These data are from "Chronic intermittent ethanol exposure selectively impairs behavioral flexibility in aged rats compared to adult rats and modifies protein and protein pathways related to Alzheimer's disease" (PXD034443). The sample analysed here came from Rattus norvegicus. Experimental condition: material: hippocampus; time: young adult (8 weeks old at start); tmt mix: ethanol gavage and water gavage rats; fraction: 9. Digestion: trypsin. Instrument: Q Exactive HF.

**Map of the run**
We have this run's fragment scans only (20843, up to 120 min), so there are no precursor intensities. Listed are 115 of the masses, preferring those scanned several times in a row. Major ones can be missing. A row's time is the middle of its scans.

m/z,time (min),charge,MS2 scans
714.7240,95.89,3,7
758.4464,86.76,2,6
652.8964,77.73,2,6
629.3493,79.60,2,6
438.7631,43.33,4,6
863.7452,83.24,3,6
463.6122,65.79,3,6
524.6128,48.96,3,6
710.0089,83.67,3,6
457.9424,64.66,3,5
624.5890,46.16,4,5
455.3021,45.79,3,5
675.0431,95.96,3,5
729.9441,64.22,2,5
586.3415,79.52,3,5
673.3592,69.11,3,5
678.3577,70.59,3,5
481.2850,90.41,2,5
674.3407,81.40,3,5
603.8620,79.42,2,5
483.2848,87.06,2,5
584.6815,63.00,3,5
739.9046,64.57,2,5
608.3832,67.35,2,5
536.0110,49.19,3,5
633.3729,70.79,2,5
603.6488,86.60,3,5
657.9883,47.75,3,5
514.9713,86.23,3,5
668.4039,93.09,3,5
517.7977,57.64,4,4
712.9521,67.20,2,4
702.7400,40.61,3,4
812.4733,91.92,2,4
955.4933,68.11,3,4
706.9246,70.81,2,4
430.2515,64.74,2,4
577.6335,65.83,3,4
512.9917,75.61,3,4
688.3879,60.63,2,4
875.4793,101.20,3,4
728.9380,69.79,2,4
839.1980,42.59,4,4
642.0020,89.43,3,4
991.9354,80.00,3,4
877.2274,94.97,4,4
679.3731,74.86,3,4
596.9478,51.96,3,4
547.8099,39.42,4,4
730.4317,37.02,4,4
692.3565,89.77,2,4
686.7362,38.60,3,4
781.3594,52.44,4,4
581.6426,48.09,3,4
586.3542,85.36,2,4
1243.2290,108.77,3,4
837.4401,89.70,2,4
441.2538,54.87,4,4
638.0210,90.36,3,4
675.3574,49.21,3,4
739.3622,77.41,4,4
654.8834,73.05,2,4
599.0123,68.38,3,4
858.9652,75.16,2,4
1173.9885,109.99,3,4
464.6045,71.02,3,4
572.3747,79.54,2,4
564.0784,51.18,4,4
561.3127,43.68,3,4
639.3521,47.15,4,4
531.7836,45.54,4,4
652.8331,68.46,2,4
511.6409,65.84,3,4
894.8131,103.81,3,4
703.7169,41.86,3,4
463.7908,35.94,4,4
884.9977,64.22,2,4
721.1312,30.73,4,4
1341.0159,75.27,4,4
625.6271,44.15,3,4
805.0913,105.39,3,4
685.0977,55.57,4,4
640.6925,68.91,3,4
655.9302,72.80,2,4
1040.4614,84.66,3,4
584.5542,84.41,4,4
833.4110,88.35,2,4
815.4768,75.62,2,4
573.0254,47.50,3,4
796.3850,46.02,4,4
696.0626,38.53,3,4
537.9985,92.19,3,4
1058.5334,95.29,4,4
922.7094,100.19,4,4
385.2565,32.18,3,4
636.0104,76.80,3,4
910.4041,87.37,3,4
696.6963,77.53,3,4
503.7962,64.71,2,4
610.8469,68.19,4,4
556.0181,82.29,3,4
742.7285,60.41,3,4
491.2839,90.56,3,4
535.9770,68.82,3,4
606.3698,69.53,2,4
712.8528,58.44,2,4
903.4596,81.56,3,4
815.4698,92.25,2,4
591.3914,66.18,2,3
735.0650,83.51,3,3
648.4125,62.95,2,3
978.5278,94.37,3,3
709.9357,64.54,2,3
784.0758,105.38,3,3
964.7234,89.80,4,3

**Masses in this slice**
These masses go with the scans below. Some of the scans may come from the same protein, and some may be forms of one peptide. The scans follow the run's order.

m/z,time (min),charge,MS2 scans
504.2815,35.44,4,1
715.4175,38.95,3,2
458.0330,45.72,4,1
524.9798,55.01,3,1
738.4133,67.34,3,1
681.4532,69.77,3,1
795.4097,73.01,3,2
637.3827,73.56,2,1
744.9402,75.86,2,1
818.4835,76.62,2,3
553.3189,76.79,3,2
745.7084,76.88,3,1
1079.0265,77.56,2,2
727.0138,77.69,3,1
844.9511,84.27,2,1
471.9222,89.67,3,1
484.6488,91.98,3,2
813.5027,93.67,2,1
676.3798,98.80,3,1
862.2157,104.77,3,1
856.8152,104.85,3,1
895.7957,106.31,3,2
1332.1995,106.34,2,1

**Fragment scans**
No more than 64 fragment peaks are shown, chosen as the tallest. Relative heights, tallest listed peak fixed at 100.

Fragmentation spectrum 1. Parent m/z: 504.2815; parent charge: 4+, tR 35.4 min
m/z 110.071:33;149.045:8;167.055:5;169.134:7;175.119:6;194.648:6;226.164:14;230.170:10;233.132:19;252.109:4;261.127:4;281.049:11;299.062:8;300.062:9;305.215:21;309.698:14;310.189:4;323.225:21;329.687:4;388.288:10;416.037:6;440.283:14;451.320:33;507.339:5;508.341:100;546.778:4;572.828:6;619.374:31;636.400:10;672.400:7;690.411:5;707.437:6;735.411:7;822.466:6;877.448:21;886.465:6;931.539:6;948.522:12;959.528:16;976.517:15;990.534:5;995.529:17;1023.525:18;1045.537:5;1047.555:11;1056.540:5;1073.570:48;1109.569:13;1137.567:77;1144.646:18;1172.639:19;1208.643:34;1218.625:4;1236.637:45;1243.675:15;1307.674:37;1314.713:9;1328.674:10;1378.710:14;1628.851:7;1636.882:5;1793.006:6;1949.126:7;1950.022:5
Explained peaks: 451.32 is y(1), 226.16 is y(1)++, 508.34 is y(2), 636.40 is y(3), 707.44 is y(4), 886.47 is b(5), 1023.53 is b(6), 1137.57 is b(7), 1236.64 is b(8), 1307.67 is b(9), 1378.71 is b(10), 619.37 is y(3)-NH3, 310.19 is y(3)-NH3++, 690.41 is y(4)-NH3, 822.47 is b(5)-CH4SO, 959.53 is b(6)-CH4SO, 1073.57 is b(7)-CH4SO, 1172.64 is b(8)-CH4SO, 1218.63 is b(8)-H2O, 1243.68 is b(9)-CH4SO, 1314.71 is b(10)-CH4SO, 995.53 is a(6), 1109.57 is a(7), 1208.64 is a(8), 252.11 is HN internal, 110.07 is imm(H), 305.22 is cleaved tag
Matches:
* [+304.2071]-M[+15.9949]ISYAHNVAAQGK[+304.2071] (98%)
Source protein: Rab GDP dissociation inhibitor alpha (Gdi1, P50398)

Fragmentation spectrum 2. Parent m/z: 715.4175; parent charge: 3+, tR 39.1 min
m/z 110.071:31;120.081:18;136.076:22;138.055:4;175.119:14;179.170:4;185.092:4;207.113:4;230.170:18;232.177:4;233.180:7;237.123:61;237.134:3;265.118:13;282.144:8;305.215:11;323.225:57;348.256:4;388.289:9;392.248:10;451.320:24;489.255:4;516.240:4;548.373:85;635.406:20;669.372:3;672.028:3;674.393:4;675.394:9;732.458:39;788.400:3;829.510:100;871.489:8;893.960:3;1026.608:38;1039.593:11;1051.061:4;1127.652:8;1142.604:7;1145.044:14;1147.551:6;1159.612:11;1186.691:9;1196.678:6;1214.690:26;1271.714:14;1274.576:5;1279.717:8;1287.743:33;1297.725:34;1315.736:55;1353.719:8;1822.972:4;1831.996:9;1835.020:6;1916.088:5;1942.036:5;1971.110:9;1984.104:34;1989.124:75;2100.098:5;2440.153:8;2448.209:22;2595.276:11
Explained peaks: 451.32 is y(1), 548.37 is y(2), 635.41 is y(3), 732.46 is y(4), 829.51 is y(5), 392.25 is b(1), 1026.61 is b(4), 1127.65 is b(5), 1214.69 is b(6), 1315.74 is b(7), 1196.68 is b(6)-H2O, 1297.73 is b(7)-H2O, 1186.69 is a(6), 1287.74 is a(7), 185.09 is PS internal, 282.14 is PPS internal, 305.22 is cleaved tag
Matches:
* [+304.2071]-SK[+304.2071]SDTSTPPSPK[+304.2071] (99%)
Source protein: Calnexin (Canx, P35565)

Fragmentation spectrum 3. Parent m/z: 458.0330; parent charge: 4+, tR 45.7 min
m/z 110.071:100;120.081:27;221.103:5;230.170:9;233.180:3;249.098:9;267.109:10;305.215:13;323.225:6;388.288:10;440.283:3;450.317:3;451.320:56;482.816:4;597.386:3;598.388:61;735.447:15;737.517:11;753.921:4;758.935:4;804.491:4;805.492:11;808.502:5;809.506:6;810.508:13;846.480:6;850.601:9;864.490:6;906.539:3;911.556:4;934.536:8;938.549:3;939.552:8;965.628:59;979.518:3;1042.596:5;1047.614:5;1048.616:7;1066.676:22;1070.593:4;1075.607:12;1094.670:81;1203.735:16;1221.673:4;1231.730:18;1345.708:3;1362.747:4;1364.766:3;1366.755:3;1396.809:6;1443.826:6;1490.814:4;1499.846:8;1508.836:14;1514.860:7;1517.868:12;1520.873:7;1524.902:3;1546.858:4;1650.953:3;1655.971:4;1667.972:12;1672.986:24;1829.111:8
Explained peaks: 451.32 is y(1), 598.39 is y(2), 735.45 is y(3), 864.49 is y(4), 979.52 is y(5), 737.52 is b(1), 850.60 is b(2), 965.63 is b(3), 1094.67 is b(4), 1231.73 is b(5), 846.48 is y(4)-H2O, 1066.68 is a(4), 1203.74 is a(5), 1829.11 is p, 249.10 is EH-H2O internal, 267.11 is EH internal, 110.07 is imm(H), 120.08 is imm(F), 305.22 is cleaved tag
Matches:
* [+304.2071]-K[+304.2071]IDEHFK[+304.2071] (99%)
Source protein: Hect domain and RLD 3 (Predicted), isoform CRA_a (Herc3, A6K140)

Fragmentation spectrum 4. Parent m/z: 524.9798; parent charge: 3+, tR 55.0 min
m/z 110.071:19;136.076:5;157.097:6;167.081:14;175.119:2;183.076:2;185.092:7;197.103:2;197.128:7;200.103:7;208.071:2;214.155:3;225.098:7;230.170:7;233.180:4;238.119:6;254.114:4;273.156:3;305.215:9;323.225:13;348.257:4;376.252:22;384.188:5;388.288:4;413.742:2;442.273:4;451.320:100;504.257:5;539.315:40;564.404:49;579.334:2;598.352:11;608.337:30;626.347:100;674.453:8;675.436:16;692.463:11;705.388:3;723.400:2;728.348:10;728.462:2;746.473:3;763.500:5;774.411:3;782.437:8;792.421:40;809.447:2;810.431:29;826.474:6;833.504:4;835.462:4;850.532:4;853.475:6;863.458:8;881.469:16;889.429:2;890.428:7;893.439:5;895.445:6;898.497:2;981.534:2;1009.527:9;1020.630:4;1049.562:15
Explained peaks: 451.32 is y(1), 564.40 is y(2), 692.46 is y(3), 763.50 is y(4), 850.53 is y(5), 376.25 is b(1), 539.32 is b(2), 626.35 is b(3), 723.40 is b(4), 810.43 is b(5), 881.47 is b(6), 1009.53 is b(7), 674.45 is y(3)-H2O, 675.44 is y(3)-NH3, 746.47 is y(4)-NH3, 833.50 is y(5)-NH3, 608.34 is b(3)-H2O, 705.39 is b(4)-H2O, 792.42 is b(5)-H2O, 863.46 is b(6)-H2O, 348.26 is a(1), 598.35 is a(3), 782.44 is a(5), 853.48 is a(6), 981.53 is a(7), 157.10 is SP-CO internal, 167.08 is SP-H2O internal, 185.09 is SP internal, 200.10 is AQ internal, 384.19 is PSAQ internal, 136.08 is imm(Y), 305.22 is cleaved tag
Matches:
* [+304.2071]-AYSPSAQIK[+304.2071] (99%)
Source protein: Ras and Rab interactor 1 (Rin1, P97680)

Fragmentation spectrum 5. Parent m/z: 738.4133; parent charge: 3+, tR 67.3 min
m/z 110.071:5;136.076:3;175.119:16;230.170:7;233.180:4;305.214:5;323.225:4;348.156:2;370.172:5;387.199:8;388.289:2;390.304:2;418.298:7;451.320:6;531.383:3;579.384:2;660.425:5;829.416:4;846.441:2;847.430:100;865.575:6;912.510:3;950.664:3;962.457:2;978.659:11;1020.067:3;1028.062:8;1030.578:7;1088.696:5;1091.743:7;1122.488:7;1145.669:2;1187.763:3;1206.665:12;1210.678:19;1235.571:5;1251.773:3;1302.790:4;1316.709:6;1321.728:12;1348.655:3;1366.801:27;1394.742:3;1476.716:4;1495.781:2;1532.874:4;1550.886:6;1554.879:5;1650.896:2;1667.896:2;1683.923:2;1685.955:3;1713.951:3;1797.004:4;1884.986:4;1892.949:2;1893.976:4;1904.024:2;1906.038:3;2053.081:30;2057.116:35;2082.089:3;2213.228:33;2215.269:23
Explained peaks: 175.12 is y(1), 387.20 is y(3), 847.43 is y(7), 962.46 is y(8), 1122.49 is y(9), 1235.57 is y(10), 1348.66 is y(11), 1476.72 is y(12), 865.58 is b(2), 978.66 is b(3), 1091.74 is b(4), 1251.77 is b(5), 1366.80 is b(6), 1550.89 is b(8), 1713.95 is b(9), 1020.07 is b(12)++, 370.17 is y(3)-NH3, 829.42 is y(7)-H2O, 1532.87 is b(8)-H2O, 950.66 is a(3), 1685.96 is a(9), 2213.23 is p, 348.16 is PSY internal, 136.08 is imm(Y), 305.21 is cleaved tag
Matches:
* [+304.2071]-K[+304.2071]QLIC[+57.0215]DPSYIPDR (99%)
Source protein: Rab GDP dissociation inhibitor alpha (Gdi1, P50398)

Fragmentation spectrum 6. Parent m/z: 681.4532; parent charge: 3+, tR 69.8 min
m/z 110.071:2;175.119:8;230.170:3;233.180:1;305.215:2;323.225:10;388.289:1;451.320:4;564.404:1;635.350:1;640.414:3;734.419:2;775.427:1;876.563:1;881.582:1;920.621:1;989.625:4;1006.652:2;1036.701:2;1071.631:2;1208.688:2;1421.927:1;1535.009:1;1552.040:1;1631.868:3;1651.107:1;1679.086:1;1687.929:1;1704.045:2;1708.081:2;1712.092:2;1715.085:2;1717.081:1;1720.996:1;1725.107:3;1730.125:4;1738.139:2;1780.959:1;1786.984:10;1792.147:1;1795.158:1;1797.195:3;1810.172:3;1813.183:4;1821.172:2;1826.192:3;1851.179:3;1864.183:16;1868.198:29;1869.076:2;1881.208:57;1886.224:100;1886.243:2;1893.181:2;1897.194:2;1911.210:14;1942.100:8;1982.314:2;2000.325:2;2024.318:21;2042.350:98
Explained peaks: 175.12 is y(1), 640.41 is y(6), 1006.65 is y(9), 1552.04 is y(11), 1651.11 is y(12), 1036.70 is b(4), 1797.20 is b(11), 989.63 is y(9)-NH3, 1421.93 is y(10)-NH3, 1535.01 is y(11)-NH3, 2042.35 is p, 305.22 is cleaved tag
Matches:
* [+304.2071]-SVLK[+304.2071]PLRPILAAR (90%)
Source protein: Ras and Rab interactor 1 (Rin1, P97680)

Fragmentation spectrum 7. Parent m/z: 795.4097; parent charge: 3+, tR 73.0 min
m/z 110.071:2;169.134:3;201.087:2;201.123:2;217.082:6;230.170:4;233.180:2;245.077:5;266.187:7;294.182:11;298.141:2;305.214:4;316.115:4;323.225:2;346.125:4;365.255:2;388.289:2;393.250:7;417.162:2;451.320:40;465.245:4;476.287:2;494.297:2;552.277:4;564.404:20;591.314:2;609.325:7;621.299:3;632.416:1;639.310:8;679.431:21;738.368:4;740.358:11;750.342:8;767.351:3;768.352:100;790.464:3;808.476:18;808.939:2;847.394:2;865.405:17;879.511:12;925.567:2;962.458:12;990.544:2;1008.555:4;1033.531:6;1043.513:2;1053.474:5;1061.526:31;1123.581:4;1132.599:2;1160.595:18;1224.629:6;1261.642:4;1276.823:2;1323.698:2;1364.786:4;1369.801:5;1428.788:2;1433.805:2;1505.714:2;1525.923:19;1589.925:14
Explained peaks: 451.32 is y(1), 564.40 is y(2), 679.43 is y(3), 808.48 is y(4), 879.51 is y(5), 1008.56 is y(6), 1123.58 is y(7), 1224.63 is y(8), 1323.70 is y(9), 808.94 is y(12)++, 465.25 is b(1), 552.28 is b(2), 639.31 is b(3), 768.35 is b(4), 865.41 is b(5), 962.46 is b(6), 1061.53 is b(7), 1160.60 is b(8), 1261.64 is b(9), 1505.71 is b(11), 790.46 is y(4)-H2O, 990.54 is y(6)-H2O, 621.30 is b(3)-H2O, 750.34 is b(4)-H2O, 847.39 is b(5)-H2O, 1043.51 is b(7)-H2O, 740.36 is a(4), 1033.53 is a(7), 1132.60 is a(8), 201.09 is EA internal, 201.12 is VT internal, 217.08 is SE internal, 245.08 is DE internal, 294.18 is PPV internal, 316.12 is DEA internal, 346.13 is TDE internal, 393.25 is PPVV internal, 417.16 is TDEA internal, 494.30 is PPVVT internal, 609.33 is PPVVTD internal, 305.21 is cleaved tag
Matches:
* [+304.2071]-C[+57.0215]SSEPPVVTDEAEDLK[+304.2071] (99%)
Source protein: Protein MON2 homolog (Mon2, D3ZCG3)

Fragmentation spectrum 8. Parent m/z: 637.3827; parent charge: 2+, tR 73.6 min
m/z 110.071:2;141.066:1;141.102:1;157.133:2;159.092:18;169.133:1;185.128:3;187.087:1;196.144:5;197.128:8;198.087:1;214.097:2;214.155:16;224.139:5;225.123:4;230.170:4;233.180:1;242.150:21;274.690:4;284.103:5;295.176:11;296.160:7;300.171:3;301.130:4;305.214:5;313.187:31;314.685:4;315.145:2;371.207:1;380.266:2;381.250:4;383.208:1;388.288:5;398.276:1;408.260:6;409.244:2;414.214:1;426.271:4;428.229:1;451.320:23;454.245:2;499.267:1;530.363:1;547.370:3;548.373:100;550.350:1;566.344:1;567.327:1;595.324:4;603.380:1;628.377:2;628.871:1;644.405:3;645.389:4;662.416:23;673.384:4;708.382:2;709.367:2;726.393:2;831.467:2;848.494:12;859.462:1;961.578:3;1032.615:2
Explained peaks: 451.32 is y(1), 548.37 is y(2), 662.42 is y(3), 848.49 is y(4), 961.58 is y(5), 1032.62 is y(6), 242.15 is b(2), 313.19 is b(3), 426.27 is b(4), 726.39 is b(6), 530.36 is y(2)-H2O, 644.41 is y(3)-H2O, 645.39 is y(3)-NH3, 831.47 is y(4)-NH3, 224.14 is b(2)-H2O, 225.12 is b(2)-NH3, 295.18 is b(3)-H2O, 296.16 is b(3)-NH3, 408.26 is b(4)-H2O, 409.24 is b(4)-NH3, 595.32 is b(5)-NH3, 708.38 is b(6)-H2O, 709.37 is b(6)-NH3, 214.16 is a(2), 398.28 is a(4), 628.38 is p-H2O++, 628.87 is p-NH3++, 157.13 is LA-CO internal, 185.13 is LA internal, 300.17 is LW internal, 301.13 is WN internal, 371.21 is ALW internal, 414.21 is LWN internal, 159.09 is imm(W), 305.21 is cleaved tag
Matches:
* QLALWNPK[+304.2071] (99%)
Source protein: Coronin (Coro1c, A6J220)

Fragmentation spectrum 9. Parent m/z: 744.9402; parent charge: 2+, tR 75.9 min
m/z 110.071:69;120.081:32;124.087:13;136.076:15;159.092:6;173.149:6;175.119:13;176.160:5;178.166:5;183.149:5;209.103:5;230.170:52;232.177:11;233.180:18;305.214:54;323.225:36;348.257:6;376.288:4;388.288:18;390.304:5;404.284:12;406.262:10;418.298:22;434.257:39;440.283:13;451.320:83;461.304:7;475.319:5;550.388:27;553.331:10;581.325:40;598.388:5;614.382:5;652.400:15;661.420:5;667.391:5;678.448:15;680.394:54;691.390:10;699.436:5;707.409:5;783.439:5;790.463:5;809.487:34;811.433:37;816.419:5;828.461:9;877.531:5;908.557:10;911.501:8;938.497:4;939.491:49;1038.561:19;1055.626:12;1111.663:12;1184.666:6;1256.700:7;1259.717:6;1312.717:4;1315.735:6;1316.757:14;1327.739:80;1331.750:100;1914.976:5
Explained peaks: 451.32 is y(1), 550.39 is y(2), 678.45 is y(3), 809.49 is y(4), 908.56 is y(5), 1055.63 is y(6), 434.26 is b(1), 581.33 is b(2), 680.39 is b(3), 811.43 is b(4), 939.49 is b(5), 1038.56 is b(6), 661.42 is y(3)-NH3, 406.26 is a(1), 553.33 is a(2), 652.40 is a(3), 783.44 is a(4), 911.50 is a(5), 120.08 is imm(F), 305.21 is cleaved tag
Matches:
* [+304.2071]-EFVMQVK[+304.2071] (99%)
Source protein: Double-stranded RNA-binding protein Staufen homolog 1 (Stau1, Q66HP4)

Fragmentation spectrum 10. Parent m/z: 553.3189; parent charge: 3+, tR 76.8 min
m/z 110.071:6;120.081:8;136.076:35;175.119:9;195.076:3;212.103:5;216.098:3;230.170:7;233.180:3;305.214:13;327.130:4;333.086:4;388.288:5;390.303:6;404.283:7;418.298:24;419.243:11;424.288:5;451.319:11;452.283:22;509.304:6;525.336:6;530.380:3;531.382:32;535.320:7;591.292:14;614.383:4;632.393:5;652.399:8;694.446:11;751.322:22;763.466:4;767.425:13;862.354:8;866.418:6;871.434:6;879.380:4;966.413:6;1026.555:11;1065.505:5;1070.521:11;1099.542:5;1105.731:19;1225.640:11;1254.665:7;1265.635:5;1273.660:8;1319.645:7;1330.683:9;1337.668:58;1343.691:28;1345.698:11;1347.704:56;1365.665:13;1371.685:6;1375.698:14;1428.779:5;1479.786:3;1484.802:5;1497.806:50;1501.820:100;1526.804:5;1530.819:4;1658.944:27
Explained peaks: none made
Matches: unassigned

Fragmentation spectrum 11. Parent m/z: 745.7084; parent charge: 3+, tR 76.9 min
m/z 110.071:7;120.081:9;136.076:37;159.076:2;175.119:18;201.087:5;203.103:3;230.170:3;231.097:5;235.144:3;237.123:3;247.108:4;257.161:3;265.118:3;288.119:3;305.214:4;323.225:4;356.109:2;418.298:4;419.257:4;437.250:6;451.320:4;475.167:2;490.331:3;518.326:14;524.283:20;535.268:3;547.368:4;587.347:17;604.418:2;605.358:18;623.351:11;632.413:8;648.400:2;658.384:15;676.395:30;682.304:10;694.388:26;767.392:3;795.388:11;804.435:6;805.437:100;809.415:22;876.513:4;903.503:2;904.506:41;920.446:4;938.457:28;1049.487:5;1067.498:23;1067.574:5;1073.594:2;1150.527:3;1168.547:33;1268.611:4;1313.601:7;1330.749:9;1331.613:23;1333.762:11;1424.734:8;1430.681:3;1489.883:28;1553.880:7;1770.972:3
Explained peaks: 175.12 is y(1), 437.25 is y(3), 524.28 is y(4), 623.35 is y(5), 694.39 is y(6), 809.42 is y(7), 938.46 is y(8), 1067.50 is y(9), 1168.55 is y(10), 1331.61 is y(11), 1430.68 is y(12), 419.26 is b(2), 518.33 is b(3), 605.36 is b(4), 676.40 is b(5), 805.44 is b(6), 904.51 is b(7), 1067.57 is b(8), 257.16 is y(2)-NH3, 920.45 is y(8)-H2O, 1049.49 is y(9)-H2O, 1150.53 is y(10)-H2O, 1313.60 is y(11)-H2O, 587.35 is b(4)-H2O, 658.38 is b(5)-H2O, 490.33 is a(3), 648.40 is a(5), 876.51 is a(7), 159.08 is SA internal, 201.09 is AE internal, 203.10 is TE-CO internal, 231.10 is TE internal, 237.12 is YT-CO internal, 247.11 is YT-H2O internal, 265.12 is YT internal, 288.12 is SAE internal, 475.17 is TEED internal, 136.08 is imm(Y), 305.21 is cleaved tag
Matches:
* [+304.2071]-GGVSAEVYTEEDAVSYVR (99%)
Source protein: cAMP-dependent protein kinase type I-beta regulatory subunit (Prkar1b, P81377)

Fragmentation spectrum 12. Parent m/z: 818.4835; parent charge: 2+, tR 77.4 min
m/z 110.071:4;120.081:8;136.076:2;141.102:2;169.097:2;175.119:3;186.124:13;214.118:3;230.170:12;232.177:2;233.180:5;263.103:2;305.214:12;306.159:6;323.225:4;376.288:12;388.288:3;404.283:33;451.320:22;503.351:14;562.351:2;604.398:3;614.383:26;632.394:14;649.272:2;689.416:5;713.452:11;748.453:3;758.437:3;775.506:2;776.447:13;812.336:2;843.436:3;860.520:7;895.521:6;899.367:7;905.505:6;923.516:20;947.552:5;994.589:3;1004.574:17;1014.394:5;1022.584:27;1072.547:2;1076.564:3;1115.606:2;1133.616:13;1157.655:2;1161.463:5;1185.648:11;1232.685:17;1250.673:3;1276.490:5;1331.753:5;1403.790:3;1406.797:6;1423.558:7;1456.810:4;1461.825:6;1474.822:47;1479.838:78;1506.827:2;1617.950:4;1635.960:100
Explained peaks: 451.32 is y(1), 614.38 is y(2), 713.45 is y(3), 860.52 is y(4), 947.55 is y(5), 1004.57 is y(6), 1133.62 is y(7), 1232.69 is y(8), 404.28 is b(1), 503.35 is b(2), 632.39 is b(3), 689.42 is b(4), 776.45 is b(5), 923.52 is b(6), 1022.58 is b(7), 1185.65 is b(8), 1115.61 is y(7)-H2O, 758.44 is b(5)-H2O, 905.51 is b(6)-H2O, 376.29 is a(1), 604.40 is a(3), 748.45 is a(5), 895.52 is a(6), 994.59 is a(7), 1157.66 is a(8), 1635.96 is p, 120.08 is imm(F), 136.08 is imm(Y), 305.21 is cleaved tag
Matches:
* [+304.2071]-VVEGSFVYK[+304.2071] (99%)
Source protein: Rab GDP dissociation inhibitor alpha (Gdi1, P50398)

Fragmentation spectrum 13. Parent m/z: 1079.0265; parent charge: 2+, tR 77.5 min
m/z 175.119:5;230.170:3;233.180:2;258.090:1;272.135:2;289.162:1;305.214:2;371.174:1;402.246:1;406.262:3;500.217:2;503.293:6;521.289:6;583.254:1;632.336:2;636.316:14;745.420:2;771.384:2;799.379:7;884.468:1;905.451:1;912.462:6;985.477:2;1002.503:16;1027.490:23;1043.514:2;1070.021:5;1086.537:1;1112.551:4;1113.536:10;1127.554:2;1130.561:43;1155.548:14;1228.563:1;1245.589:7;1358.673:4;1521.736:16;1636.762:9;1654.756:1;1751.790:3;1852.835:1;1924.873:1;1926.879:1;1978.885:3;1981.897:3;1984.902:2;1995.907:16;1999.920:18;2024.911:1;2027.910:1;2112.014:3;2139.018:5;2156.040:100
Explained peaks: 175.12 is y(1), 289.16 is y(2), 402.25 is y(3), 503.29 is y(4), 632.34 is y(5), 745.42 is y(6), 905.45 is y(7), 1002.50 is y(8), 1130.56 is y(9), 1245.59 is y(10), 1358.67 is y(11), 1521.74 is y(12), 1636.76 is y(13), 1751.79 is y(14), 406.26 is b(1), 521.29 is b(2), 636.32 is b(3), 799.38 is b(4), 912.46 is b(5), 1027.49 is b(6), 1155.55 is b(7), 1654.76 is b(11), 272.14 is y(2)-NH3, 985.48 is y(8)-NH3, 1112.55 is y(9)-H2O, 1113.54 is y(9)-NH3, 1228.56 is y(10)-NH3, 771.38 is a(4), 884.47 is a(5), 1127.55 is a(7), 1070.02 is p-H2O++, 258.09 is PC[+57.0215] internal, 371.17 is PC[+57.0215]L internal, 500.22 is PC[+57.0215]LE internal, 305.21 is cleaved tag
Matches:
* [+304.2071]-TDDYLDQPC[+57.0215]LETINR (99%)
Source protein: Rab GDP dissociation inhibitor alpha (Gdi1, P50398)

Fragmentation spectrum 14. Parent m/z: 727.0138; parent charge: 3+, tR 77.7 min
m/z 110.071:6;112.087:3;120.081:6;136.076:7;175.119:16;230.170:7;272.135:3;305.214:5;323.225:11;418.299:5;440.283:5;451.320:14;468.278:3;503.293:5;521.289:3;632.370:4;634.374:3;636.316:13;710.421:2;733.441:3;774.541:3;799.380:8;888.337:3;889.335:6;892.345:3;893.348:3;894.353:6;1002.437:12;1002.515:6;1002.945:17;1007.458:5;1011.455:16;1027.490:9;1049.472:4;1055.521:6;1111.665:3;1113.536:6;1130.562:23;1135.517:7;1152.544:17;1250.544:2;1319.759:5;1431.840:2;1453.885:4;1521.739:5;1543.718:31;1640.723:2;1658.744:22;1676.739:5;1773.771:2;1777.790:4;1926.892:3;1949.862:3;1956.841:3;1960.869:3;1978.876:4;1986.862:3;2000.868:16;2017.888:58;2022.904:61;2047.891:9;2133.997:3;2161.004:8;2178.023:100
Compared with scan 13, the neutral mass is about 21.98 Da heavier. The peaks in common include that scan's b(2), b(3), b(4), y(1), y(4) and y(9). Shifted by that mass: scan 13's b(6) to 1049.47, b(11) to 1676.74, y(12) to 1543.72, y(13) to 1658.74, y(14) to 1773.77.
Explained peaks: 175.12 is y(1), 503.29 is y(4), 1130.56 is y(9), 1543.72 is y(12), 1658.74 is y(13), 1773.77 is y(14), 521.29 is b(2), 636.32 is b(3), 799.38 is b(4), 1049.47 is b(6), 1676.74 is b(11), 1777.79 is b(12), 272.14 is y(2)-NH3, 1113.54 is y(9)-NH3, 1250.54 is y(10)-NH3, 1640.72 is y(13)-H2O, 112.09 is imm(R-NH3), 136.08 is imm(Y), 305.21 is cleaved tag
Matches:
* [+304.2071]-TDDYLDQPC[+57.0215]LETINR + a sodium ion in place of a proton (+21.982 Da) (site open) (90%)
Source protein: Rab GDP dissociation inhibitor alpha (Gdi1, P50398)

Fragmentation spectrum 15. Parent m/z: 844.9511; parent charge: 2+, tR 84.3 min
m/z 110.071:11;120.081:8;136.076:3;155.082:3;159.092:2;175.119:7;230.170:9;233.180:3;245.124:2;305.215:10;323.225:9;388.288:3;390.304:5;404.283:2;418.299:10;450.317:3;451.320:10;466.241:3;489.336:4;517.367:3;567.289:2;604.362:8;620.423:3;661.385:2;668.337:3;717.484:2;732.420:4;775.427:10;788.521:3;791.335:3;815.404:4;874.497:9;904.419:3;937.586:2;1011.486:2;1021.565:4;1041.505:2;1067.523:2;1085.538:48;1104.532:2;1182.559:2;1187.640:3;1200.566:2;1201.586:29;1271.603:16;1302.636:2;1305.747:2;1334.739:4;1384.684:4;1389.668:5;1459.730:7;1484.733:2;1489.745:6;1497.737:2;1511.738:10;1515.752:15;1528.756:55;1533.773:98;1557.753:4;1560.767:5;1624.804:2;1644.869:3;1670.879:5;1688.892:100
Explained peaks: 175.12 is y(1), 466.24 is y(4), 567.29 is y(5), 668.34 is y(6), 815.40 is y(7), 1085.54 is y(10), 1200.57 is y(11), 1271.60 is y(12), 418.30 is b(1), 489.34 is b(2), 604.36 is b(3), 661.39 is b(4), 775.43 is b(5), 874.50 is b(6), 1021.57 is b(7), 245.12 is y(2)-NH3, 1011.49 is y(9)-NH3, 1067.52 is y(10)-H2O, 1182.56 is y(11)-H2O, 390.30 is a(1), 1688.89 is p, 120.08 is imm(F), 305.22 is cleaved tag
Matches:
* [+304.2071]-LADGNVFTTGFSR (99%)
Source protein: Coronin (Coro1c, A6J220)

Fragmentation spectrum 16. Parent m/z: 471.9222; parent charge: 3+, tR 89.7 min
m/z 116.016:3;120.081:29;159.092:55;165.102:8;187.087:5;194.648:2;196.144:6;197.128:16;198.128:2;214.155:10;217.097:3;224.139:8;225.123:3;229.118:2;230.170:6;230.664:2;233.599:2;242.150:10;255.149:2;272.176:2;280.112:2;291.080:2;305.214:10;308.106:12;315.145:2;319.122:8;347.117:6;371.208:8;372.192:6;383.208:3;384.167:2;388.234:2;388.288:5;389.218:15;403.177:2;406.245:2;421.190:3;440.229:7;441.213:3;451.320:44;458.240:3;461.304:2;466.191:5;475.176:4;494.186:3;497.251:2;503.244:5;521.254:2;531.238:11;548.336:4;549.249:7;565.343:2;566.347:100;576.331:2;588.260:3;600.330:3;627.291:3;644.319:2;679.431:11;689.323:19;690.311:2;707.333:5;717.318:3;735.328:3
Explained peaks: 451.32 is y(1), 566.35 is y(2), 679.43 is y(3), 242.15 is b(2), 389.22 is b(3), 549.25 is b(4), 735.33 is b(5), 548.34 is y(2)-H2O, 224.14 is b(2)-H2O, 225.12 is b(2)-NH3, 371.21 is b(3)-H2O, 372.19 is b(3)-NH3, 531.24 is b(4)-H2O, 717.32 is b(5)-H2O, 214.16 is a(2), 521.25 is a(4), 707.33 is a(5), 229.12 is ID internal, 280.11 is FC[+57.0215]-CO internal, 308.11 is FC[+57.0215] internal, 319.12 is C[+57.0215]W-CO internal, 347.12 is C[+57.0215]W internal, 421.19 is LFC[+57.0215] internal, 494.19 is FC[+57.0215]W internal, 120.08 is imm(F), 159.09 is imm(W), 305.21 is cleaved tag
Matches:
* QLFC[+57.0215]WIDK[+304.2071] (50%)
* QLFC[+57.0215]WLDK[+304.2071] (50%)
Source protein: Phosphatidylinositol transfer protein alpha isoform (Pitpna, P16446) (or a close relative)

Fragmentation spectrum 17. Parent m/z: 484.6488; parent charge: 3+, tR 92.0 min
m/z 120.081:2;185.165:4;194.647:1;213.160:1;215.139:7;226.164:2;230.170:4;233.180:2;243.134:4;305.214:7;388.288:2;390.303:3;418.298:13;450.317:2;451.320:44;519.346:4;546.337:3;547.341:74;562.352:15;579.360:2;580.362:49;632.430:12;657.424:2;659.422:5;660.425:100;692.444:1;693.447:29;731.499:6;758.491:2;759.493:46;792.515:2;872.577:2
Explained peaks: 451.32 is y(1), 226.16 is y(1)++, 580.36 is y(2), 693.45 is y(3), 792.52 is y(4), 418.30 is b(1), 547.34 is b(2), 660.43 is b(3), 759.49 is b(4), 872.58 is b(5), 562.35 is y(2)-H2O, 390.30 is a(1), 519.35 is a(2), 632.43 is a(3), 731.50 is a(4), 185.17 is LV-CO internal, 213.16 is LV internal, 215.14 is EL-CO internal, 243.13 is EL internal, 305.21 is cleaved tag
Matches:
* [+304.2071]-LELVLEK[+304.2071] (99%)
Source protein: Ras and Rab interactor 1 (Rin1, P97680)

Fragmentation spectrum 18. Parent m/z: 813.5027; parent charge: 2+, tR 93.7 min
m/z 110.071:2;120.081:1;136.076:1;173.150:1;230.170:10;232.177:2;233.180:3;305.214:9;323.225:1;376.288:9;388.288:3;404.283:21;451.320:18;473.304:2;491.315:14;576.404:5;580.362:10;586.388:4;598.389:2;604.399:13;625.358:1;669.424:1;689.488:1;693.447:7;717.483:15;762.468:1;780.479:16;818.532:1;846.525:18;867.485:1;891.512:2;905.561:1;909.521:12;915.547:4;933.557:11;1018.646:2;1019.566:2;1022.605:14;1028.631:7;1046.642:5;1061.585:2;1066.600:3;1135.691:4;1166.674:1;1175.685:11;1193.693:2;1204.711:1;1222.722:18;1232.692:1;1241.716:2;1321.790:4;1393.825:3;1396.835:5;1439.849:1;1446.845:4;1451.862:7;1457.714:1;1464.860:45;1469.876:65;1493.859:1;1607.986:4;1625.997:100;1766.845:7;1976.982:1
Explained peaks: 451.32 is y(1), 580.36 is y(2), 693.45 is y(3), 780.48 is y(4), 909.52 is y(5), 1022.61 is y(6), 1135.69 is y(7), 1222.72 is y(8), 404.28 is b(1), 491.32 is b(2), 604.40 is b(3), 717.48 is b(4), 846.53 is b(5), 933.56 is b(6), 1046.64 is b(7), 1175.69 is b(8), 762.47 is y(4)-H2O, 891.51 is y(5)-H2O, 1204.71 is y(8)-H2O, 473.30 is b(2)-H2O, 586.39 is b(3)-H2O, 915.55 is b(6)-H2O, 1028.63 is b(7)-H2O, 376.29 is a(1), 576.40 is a(3), 689.49 is a(4), 818.53 is a(5), 905.56 is a(6), 1018.65 is a(7), 1626.00 is p, 305.21 is cleaved tag
Matches:
* [+304.2071]-VSILESLEK[+304.2071] (99%)
Source protein: cAMP-dependent protein kinase type I-beta regulatory subunit (Prkar1b, P81377)

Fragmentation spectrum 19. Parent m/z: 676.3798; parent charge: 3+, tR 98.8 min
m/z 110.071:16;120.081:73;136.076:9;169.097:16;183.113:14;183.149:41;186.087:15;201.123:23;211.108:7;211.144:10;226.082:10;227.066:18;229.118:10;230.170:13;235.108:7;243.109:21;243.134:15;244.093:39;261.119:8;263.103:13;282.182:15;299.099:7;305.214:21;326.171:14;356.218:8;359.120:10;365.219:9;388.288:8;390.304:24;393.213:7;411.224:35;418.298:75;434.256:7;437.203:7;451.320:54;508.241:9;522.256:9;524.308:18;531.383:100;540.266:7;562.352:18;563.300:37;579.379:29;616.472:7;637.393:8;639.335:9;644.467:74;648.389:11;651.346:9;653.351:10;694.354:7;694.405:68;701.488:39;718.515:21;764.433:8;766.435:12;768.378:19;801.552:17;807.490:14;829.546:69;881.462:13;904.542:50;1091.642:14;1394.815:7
Explained peaks: 451.32 is y(1), 579.38 is y(2), 694.41 is y(3), 807.49 is y(4), 904.54 is y(5), 229.12 is b(2), 639.34 is b(6), 768.38 is b(7), 881.46 is b(8), 562.35 is y(2)-NH3, 211.11 is b(2)-H2O, 437.20 is b(4)-H2O, 508.24 is b(5)-H2O, 201.12 is a(2), 282.18 is PAL internal, 326.17 is VEP internal, 356.22 is LEL internal, 411.22 is EPAL internal, 524.31 is PALEL internal, 637.39 is PALELL internal, 305.21 is cleaved tag
Matches:
* EVEPALELLEPIDQK[+304.2071] (99%)
Source protein: Rab GDP dissociation inhibitor alpha (Gdi1, P50398)

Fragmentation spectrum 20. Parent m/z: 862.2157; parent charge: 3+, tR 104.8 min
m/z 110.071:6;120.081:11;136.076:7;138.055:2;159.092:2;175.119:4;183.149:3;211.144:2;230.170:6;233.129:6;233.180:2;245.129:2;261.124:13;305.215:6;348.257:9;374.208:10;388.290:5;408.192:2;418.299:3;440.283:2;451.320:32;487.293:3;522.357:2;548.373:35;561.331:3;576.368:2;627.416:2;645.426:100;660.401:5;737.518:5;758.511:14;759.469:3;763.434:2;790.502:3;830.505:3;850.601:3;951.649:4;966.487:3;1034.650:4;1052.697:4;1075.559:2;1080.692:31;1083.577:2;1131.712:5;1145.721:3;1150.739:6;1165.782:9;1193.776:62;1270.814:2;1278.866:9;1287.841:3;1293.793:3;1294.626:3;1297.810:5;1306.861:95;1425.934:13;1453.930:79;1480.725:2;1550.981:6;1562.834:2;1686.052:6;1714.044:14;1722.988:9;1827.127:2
Explained peaks: 451.32 is y(1), 548.37 is y(2), 645.43 is y(3), 758.51 is y(4), 1034.65 is y(6), 1131.71 is y(7), 737.52 is b(1), 850.60 is b(2), 951.65 is b(3), 1080.69 is b(4), 1193.78 is b(5), 1306.86 is b(6), 1453.93 is b(7), 1550.98 is b(8), 1714.04 is b(9), 1827.13 is b(10), 627.42 is y(3)-H2O, 1052.70 is a(4), 1165.78 is a(5), 1278.87 is a(6), 1425.93 is a(7), 1686.05 is a(9), 183.15 is LP-CO internal, 211.14 is LP internal, 233.13 is PY-CO internal, 245.13 is FP internal, 261.12 is PY internal, 374.21 is PYI internal, 408.19 is FPY internal, 487.29 is PYIL internal, 120.08 is imm(F), 136.08 is imm(Y), 305.22 is cleaved tag
Matches:
* [+304.2071]-K[+304.2071]LTELLFPYILPPK[+304.2071] (99%)
Source protein: Sorting nexin 14 (Snx14, A0A8I6AT69)

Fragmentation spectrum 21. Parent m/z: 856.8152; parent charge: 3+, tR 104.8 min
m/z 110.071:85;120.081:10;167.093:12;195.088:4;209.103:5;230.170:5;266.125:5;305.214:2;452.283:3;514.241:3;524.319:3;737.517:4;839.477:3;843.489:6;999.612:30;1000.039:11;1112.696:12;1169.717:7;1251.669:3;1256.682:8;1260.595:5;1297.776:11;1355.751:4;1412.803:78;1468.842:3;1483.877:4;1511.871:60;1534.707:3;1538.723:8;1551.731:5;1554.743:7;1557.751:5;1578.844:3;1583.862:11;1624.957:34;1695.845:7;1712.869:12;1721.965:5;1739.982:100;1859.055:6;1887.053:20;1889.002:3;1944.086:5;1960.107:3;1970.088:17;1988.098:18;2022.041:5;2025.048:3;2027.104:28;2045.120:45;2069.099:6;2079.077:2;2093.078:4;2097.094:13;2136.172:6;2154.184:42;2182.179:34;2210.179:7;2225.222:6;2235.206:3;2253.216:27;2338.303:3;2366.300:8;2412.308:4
Explained peaks: 524.32 is y(5), 737.52 is b(1), 999.61 is b(3), 1112.70 is b(4), 1169.72 is b(5), 1297.78 is b(6), 1412.80 is b(7), 1511.87 is b(8), 1624.96 is b(9), 1739.98 is b(10), 1887.05 is b(11), 1988.10 is b(12), 2045.12 is b(13), 2182.18 is b(14), 2253.22 is b(15), 2366.30 is b(16), 1721.97 is b(10)-H2O, 1970.09 is b(12)-H2O, 2027.10 is b(13)-H2O, 2235.21 is b(15)-H2O, 1483.88 is a(8), 1859.06 is a(11), 1960.11 is a(12), 2154.18 is a(14), 2225.22 is a(15), 2338.30 is a(16), 167.09 is GH-CO internal, 195.09 is GH internal, 209.10 is HA internal, 266.13 is GHA internal, 110.07 is imm(H), 120.08 is imm(F), 305.21 is cleaved tag
Matches:
* [+304.2071]-K[+304.2071]FDLGQDVIDFTGHALAL (99%)
Source protein: Rab GDP dissociation inhibitor alpha (Gdi1, P50398)

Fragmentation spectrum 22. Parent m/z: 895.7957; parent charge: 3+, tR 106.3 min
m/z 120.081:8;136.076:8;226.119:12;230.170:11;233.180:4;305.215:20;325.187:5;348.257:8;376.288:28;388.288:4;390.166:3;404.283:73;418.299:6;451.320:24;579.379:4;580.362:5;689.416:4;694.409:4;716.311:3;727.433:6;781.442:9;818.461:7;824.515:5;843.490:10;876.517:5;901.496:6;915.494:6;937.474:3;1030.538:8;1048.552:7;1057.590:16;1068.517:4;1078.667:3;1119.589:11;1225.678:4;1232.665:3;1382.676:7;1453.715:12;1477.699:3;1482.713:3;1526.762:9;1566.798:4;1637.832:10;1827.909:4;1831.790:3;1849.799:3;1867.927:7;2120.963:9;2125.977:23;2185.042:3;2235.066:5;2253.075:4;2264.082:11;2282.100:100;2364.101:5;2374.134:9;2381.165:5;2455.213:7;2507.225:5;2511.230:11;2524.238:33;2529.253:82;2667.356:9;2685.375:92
Explained peaks: none made
Matches: unidentified

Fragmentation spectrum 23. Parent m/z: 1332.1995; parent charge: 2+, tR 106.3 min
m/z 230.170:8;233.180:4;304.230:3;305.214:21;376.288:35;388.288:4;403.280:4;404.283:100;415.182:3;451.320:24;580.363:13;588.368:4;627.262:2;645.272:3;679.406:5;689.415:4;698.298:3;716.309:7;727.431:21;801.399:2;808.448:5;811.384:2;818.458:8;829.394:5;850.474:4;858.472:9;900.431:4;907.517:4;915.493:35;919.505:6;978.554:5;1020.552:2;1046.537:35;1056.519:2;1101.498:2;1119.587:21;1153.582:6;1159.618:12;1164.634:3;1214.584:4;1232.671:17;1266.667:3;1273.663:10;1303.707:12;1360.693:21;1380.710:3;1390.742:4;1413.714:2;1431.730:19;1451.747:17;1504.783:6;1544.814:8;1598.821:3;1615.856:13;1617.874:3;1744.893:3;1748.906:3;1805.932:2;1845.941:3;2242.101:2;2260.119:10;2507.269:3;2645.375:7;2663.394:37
Explained peaks: 451.32 is y(1), 580.36 is y(2), 727.43 is y(3), 858.47 is y(4), 915.49 is y(5), 1046.54 is y(6), 1159.62 is y(7), 1273.66 is y(8), 1360.69 is y(9), 1431.73 is y(10), 1544.81 is y(11), 1615.86 is y(12), 1744.89 is y(13), 1845.94 is y(14), 2260.12 is y(18), 404.28 is b(1), 588.37 is b(3), 689.42 is b(4), 818.46 is b(5), 919.51 is b(6), 1119.59 is b(8), 1232.67 is b(9), 1303.71 is b(10), 1390.74 is b(11), 1504.78 is b(12), 1617.87 is b(13), 1748.91 is b(14), 1805.93 is b(15), 1413.71 is y(10)-H2O, 1598.82 is y(12)-NH3, 2242.10 is y(18)-H2O, 376.29 is a(1), 2663.39 is p, 415.18 is PSTE internal, 645.27 is PSTETE internal, 305.21 is cleaved tag
Matches:
* [+304.2071]-VPSTETEALASNLMGMFEK[+304.2071] (99%)
Source protein: Rab GDP dissociation inhibitor alpha (Gdi1, P50398)

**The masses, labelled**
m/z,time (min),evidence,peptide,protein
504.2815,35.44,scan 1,[+304.2071]-M[+15.9949]ISYAHNVAAQGK[+304.2071],Gdi1
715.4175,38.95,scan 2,[+304.2071]-SK[+304.2071]SDTSTPPSPK[+304.2071],Canx
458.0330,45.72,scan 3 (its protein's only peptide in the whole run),[+304.2071]-K[+304.2071]IDEHFK[+304.2071],Herc3 (rests on one peptide)
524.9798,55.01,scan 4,[+304.2071]-AYSPSAQIK[+304.2071],Rin1
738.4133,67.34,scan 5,[+304.2071]-K[+304.2071]QLIC[+57.0215]DPSYIPDR,Gdi1
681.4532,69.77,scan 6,[+304.2071]-SVLK[+304.2071]PLRPILAAR,Rin1
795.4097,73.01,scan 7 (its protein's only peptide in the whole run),[+304.2071]-C[+57.0215]SSEPPVVTDEAEDLK[+304.2071],Mon2 (rests on one peptide)
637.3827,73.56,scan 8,QLALWNPK[+304.2071],Coro1c
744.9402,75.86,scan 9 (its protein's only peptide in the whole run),[+304.2071]-EFVMQVK[+304.2071],Stau1 (rests on one peptide)
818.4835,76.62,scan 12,[+304.2071]-VVEGSFVYK[+304.2071],Gdi1
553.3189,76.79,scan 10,unlabelled,-
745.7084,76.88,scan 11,[+304.2071]-GGVSAEVYTEEDAVSYVR,Prkar1b
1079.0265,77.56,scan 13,[+304.2071]-TDDYLDQPC[+57.0215]LETINR,Gdi1
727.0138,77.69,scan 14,"[+304.2071]-TDDYLDQPC[+57.0215]LETINR and a sodium ion in place of a proton (+21.982 Da), position not fixed by the fragments",Gdi1
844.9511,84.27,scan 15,[+304.2071]-LADGNVFTTGFSR,Coro1c
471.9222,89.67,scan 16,QLFC[+57.0215]WIDK[+304.2071] (I or L uncertain),Pitpna (or a close relative)
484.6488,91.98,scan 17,[+304.2071]-LELVLEK[+304.2071],Rin1
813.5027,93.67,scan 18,[+304.2071]-VSILESLEK[+304.2071],Prkar1b
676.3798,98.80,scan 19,EVEPALELLEPIDQK[+304.2071],Gdi1
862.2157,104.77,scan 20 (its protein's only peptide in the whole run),[+304.2071]-K[+304.2071]LTELLFPYILPPK[+304.2071],Snx14 (rests on one peptide)
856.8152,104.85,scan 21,[+304.2071]-K[+304.2071]FDLGQDVIDFTGHALAL,Gdi1
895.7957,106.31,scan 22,unlabelled,-
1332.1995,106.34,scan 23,[+304.2071]-VPSTETEALASNLMGMFEK[+304.2071],Gdi1

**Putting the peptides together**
- Scans 1, 5, 12, 13, 14, 19, 21 and 23: 7 peptides of Rab GDP dissociation inhibitor alpha (Gdi1, P50398). These scans cover residues 104-112, 119-137, 174-191, 194-208, 278-290, 336-348 and 365-379 of its 447 residues.
- Scans 4, 6 and 17: 3 peptides of Ras and Rab interactor 1 (Rin1, P97680). These scans cover residues 428-434, 439-451 and 505-513 of its 774 residues.
- Scans 8 and 15: 2 peptides of Coronin (Coro1c, A6J220). These scans cover residues 227-239 and 244-251 of its 474 residues.
- Scans 11 and 18: 2 peptides of cAMP-dependent protein kinase type I-beta regulatory subunit (Prkar1b, P81377). These scans cover residues 98-115 and 253-261 of its 381 residues.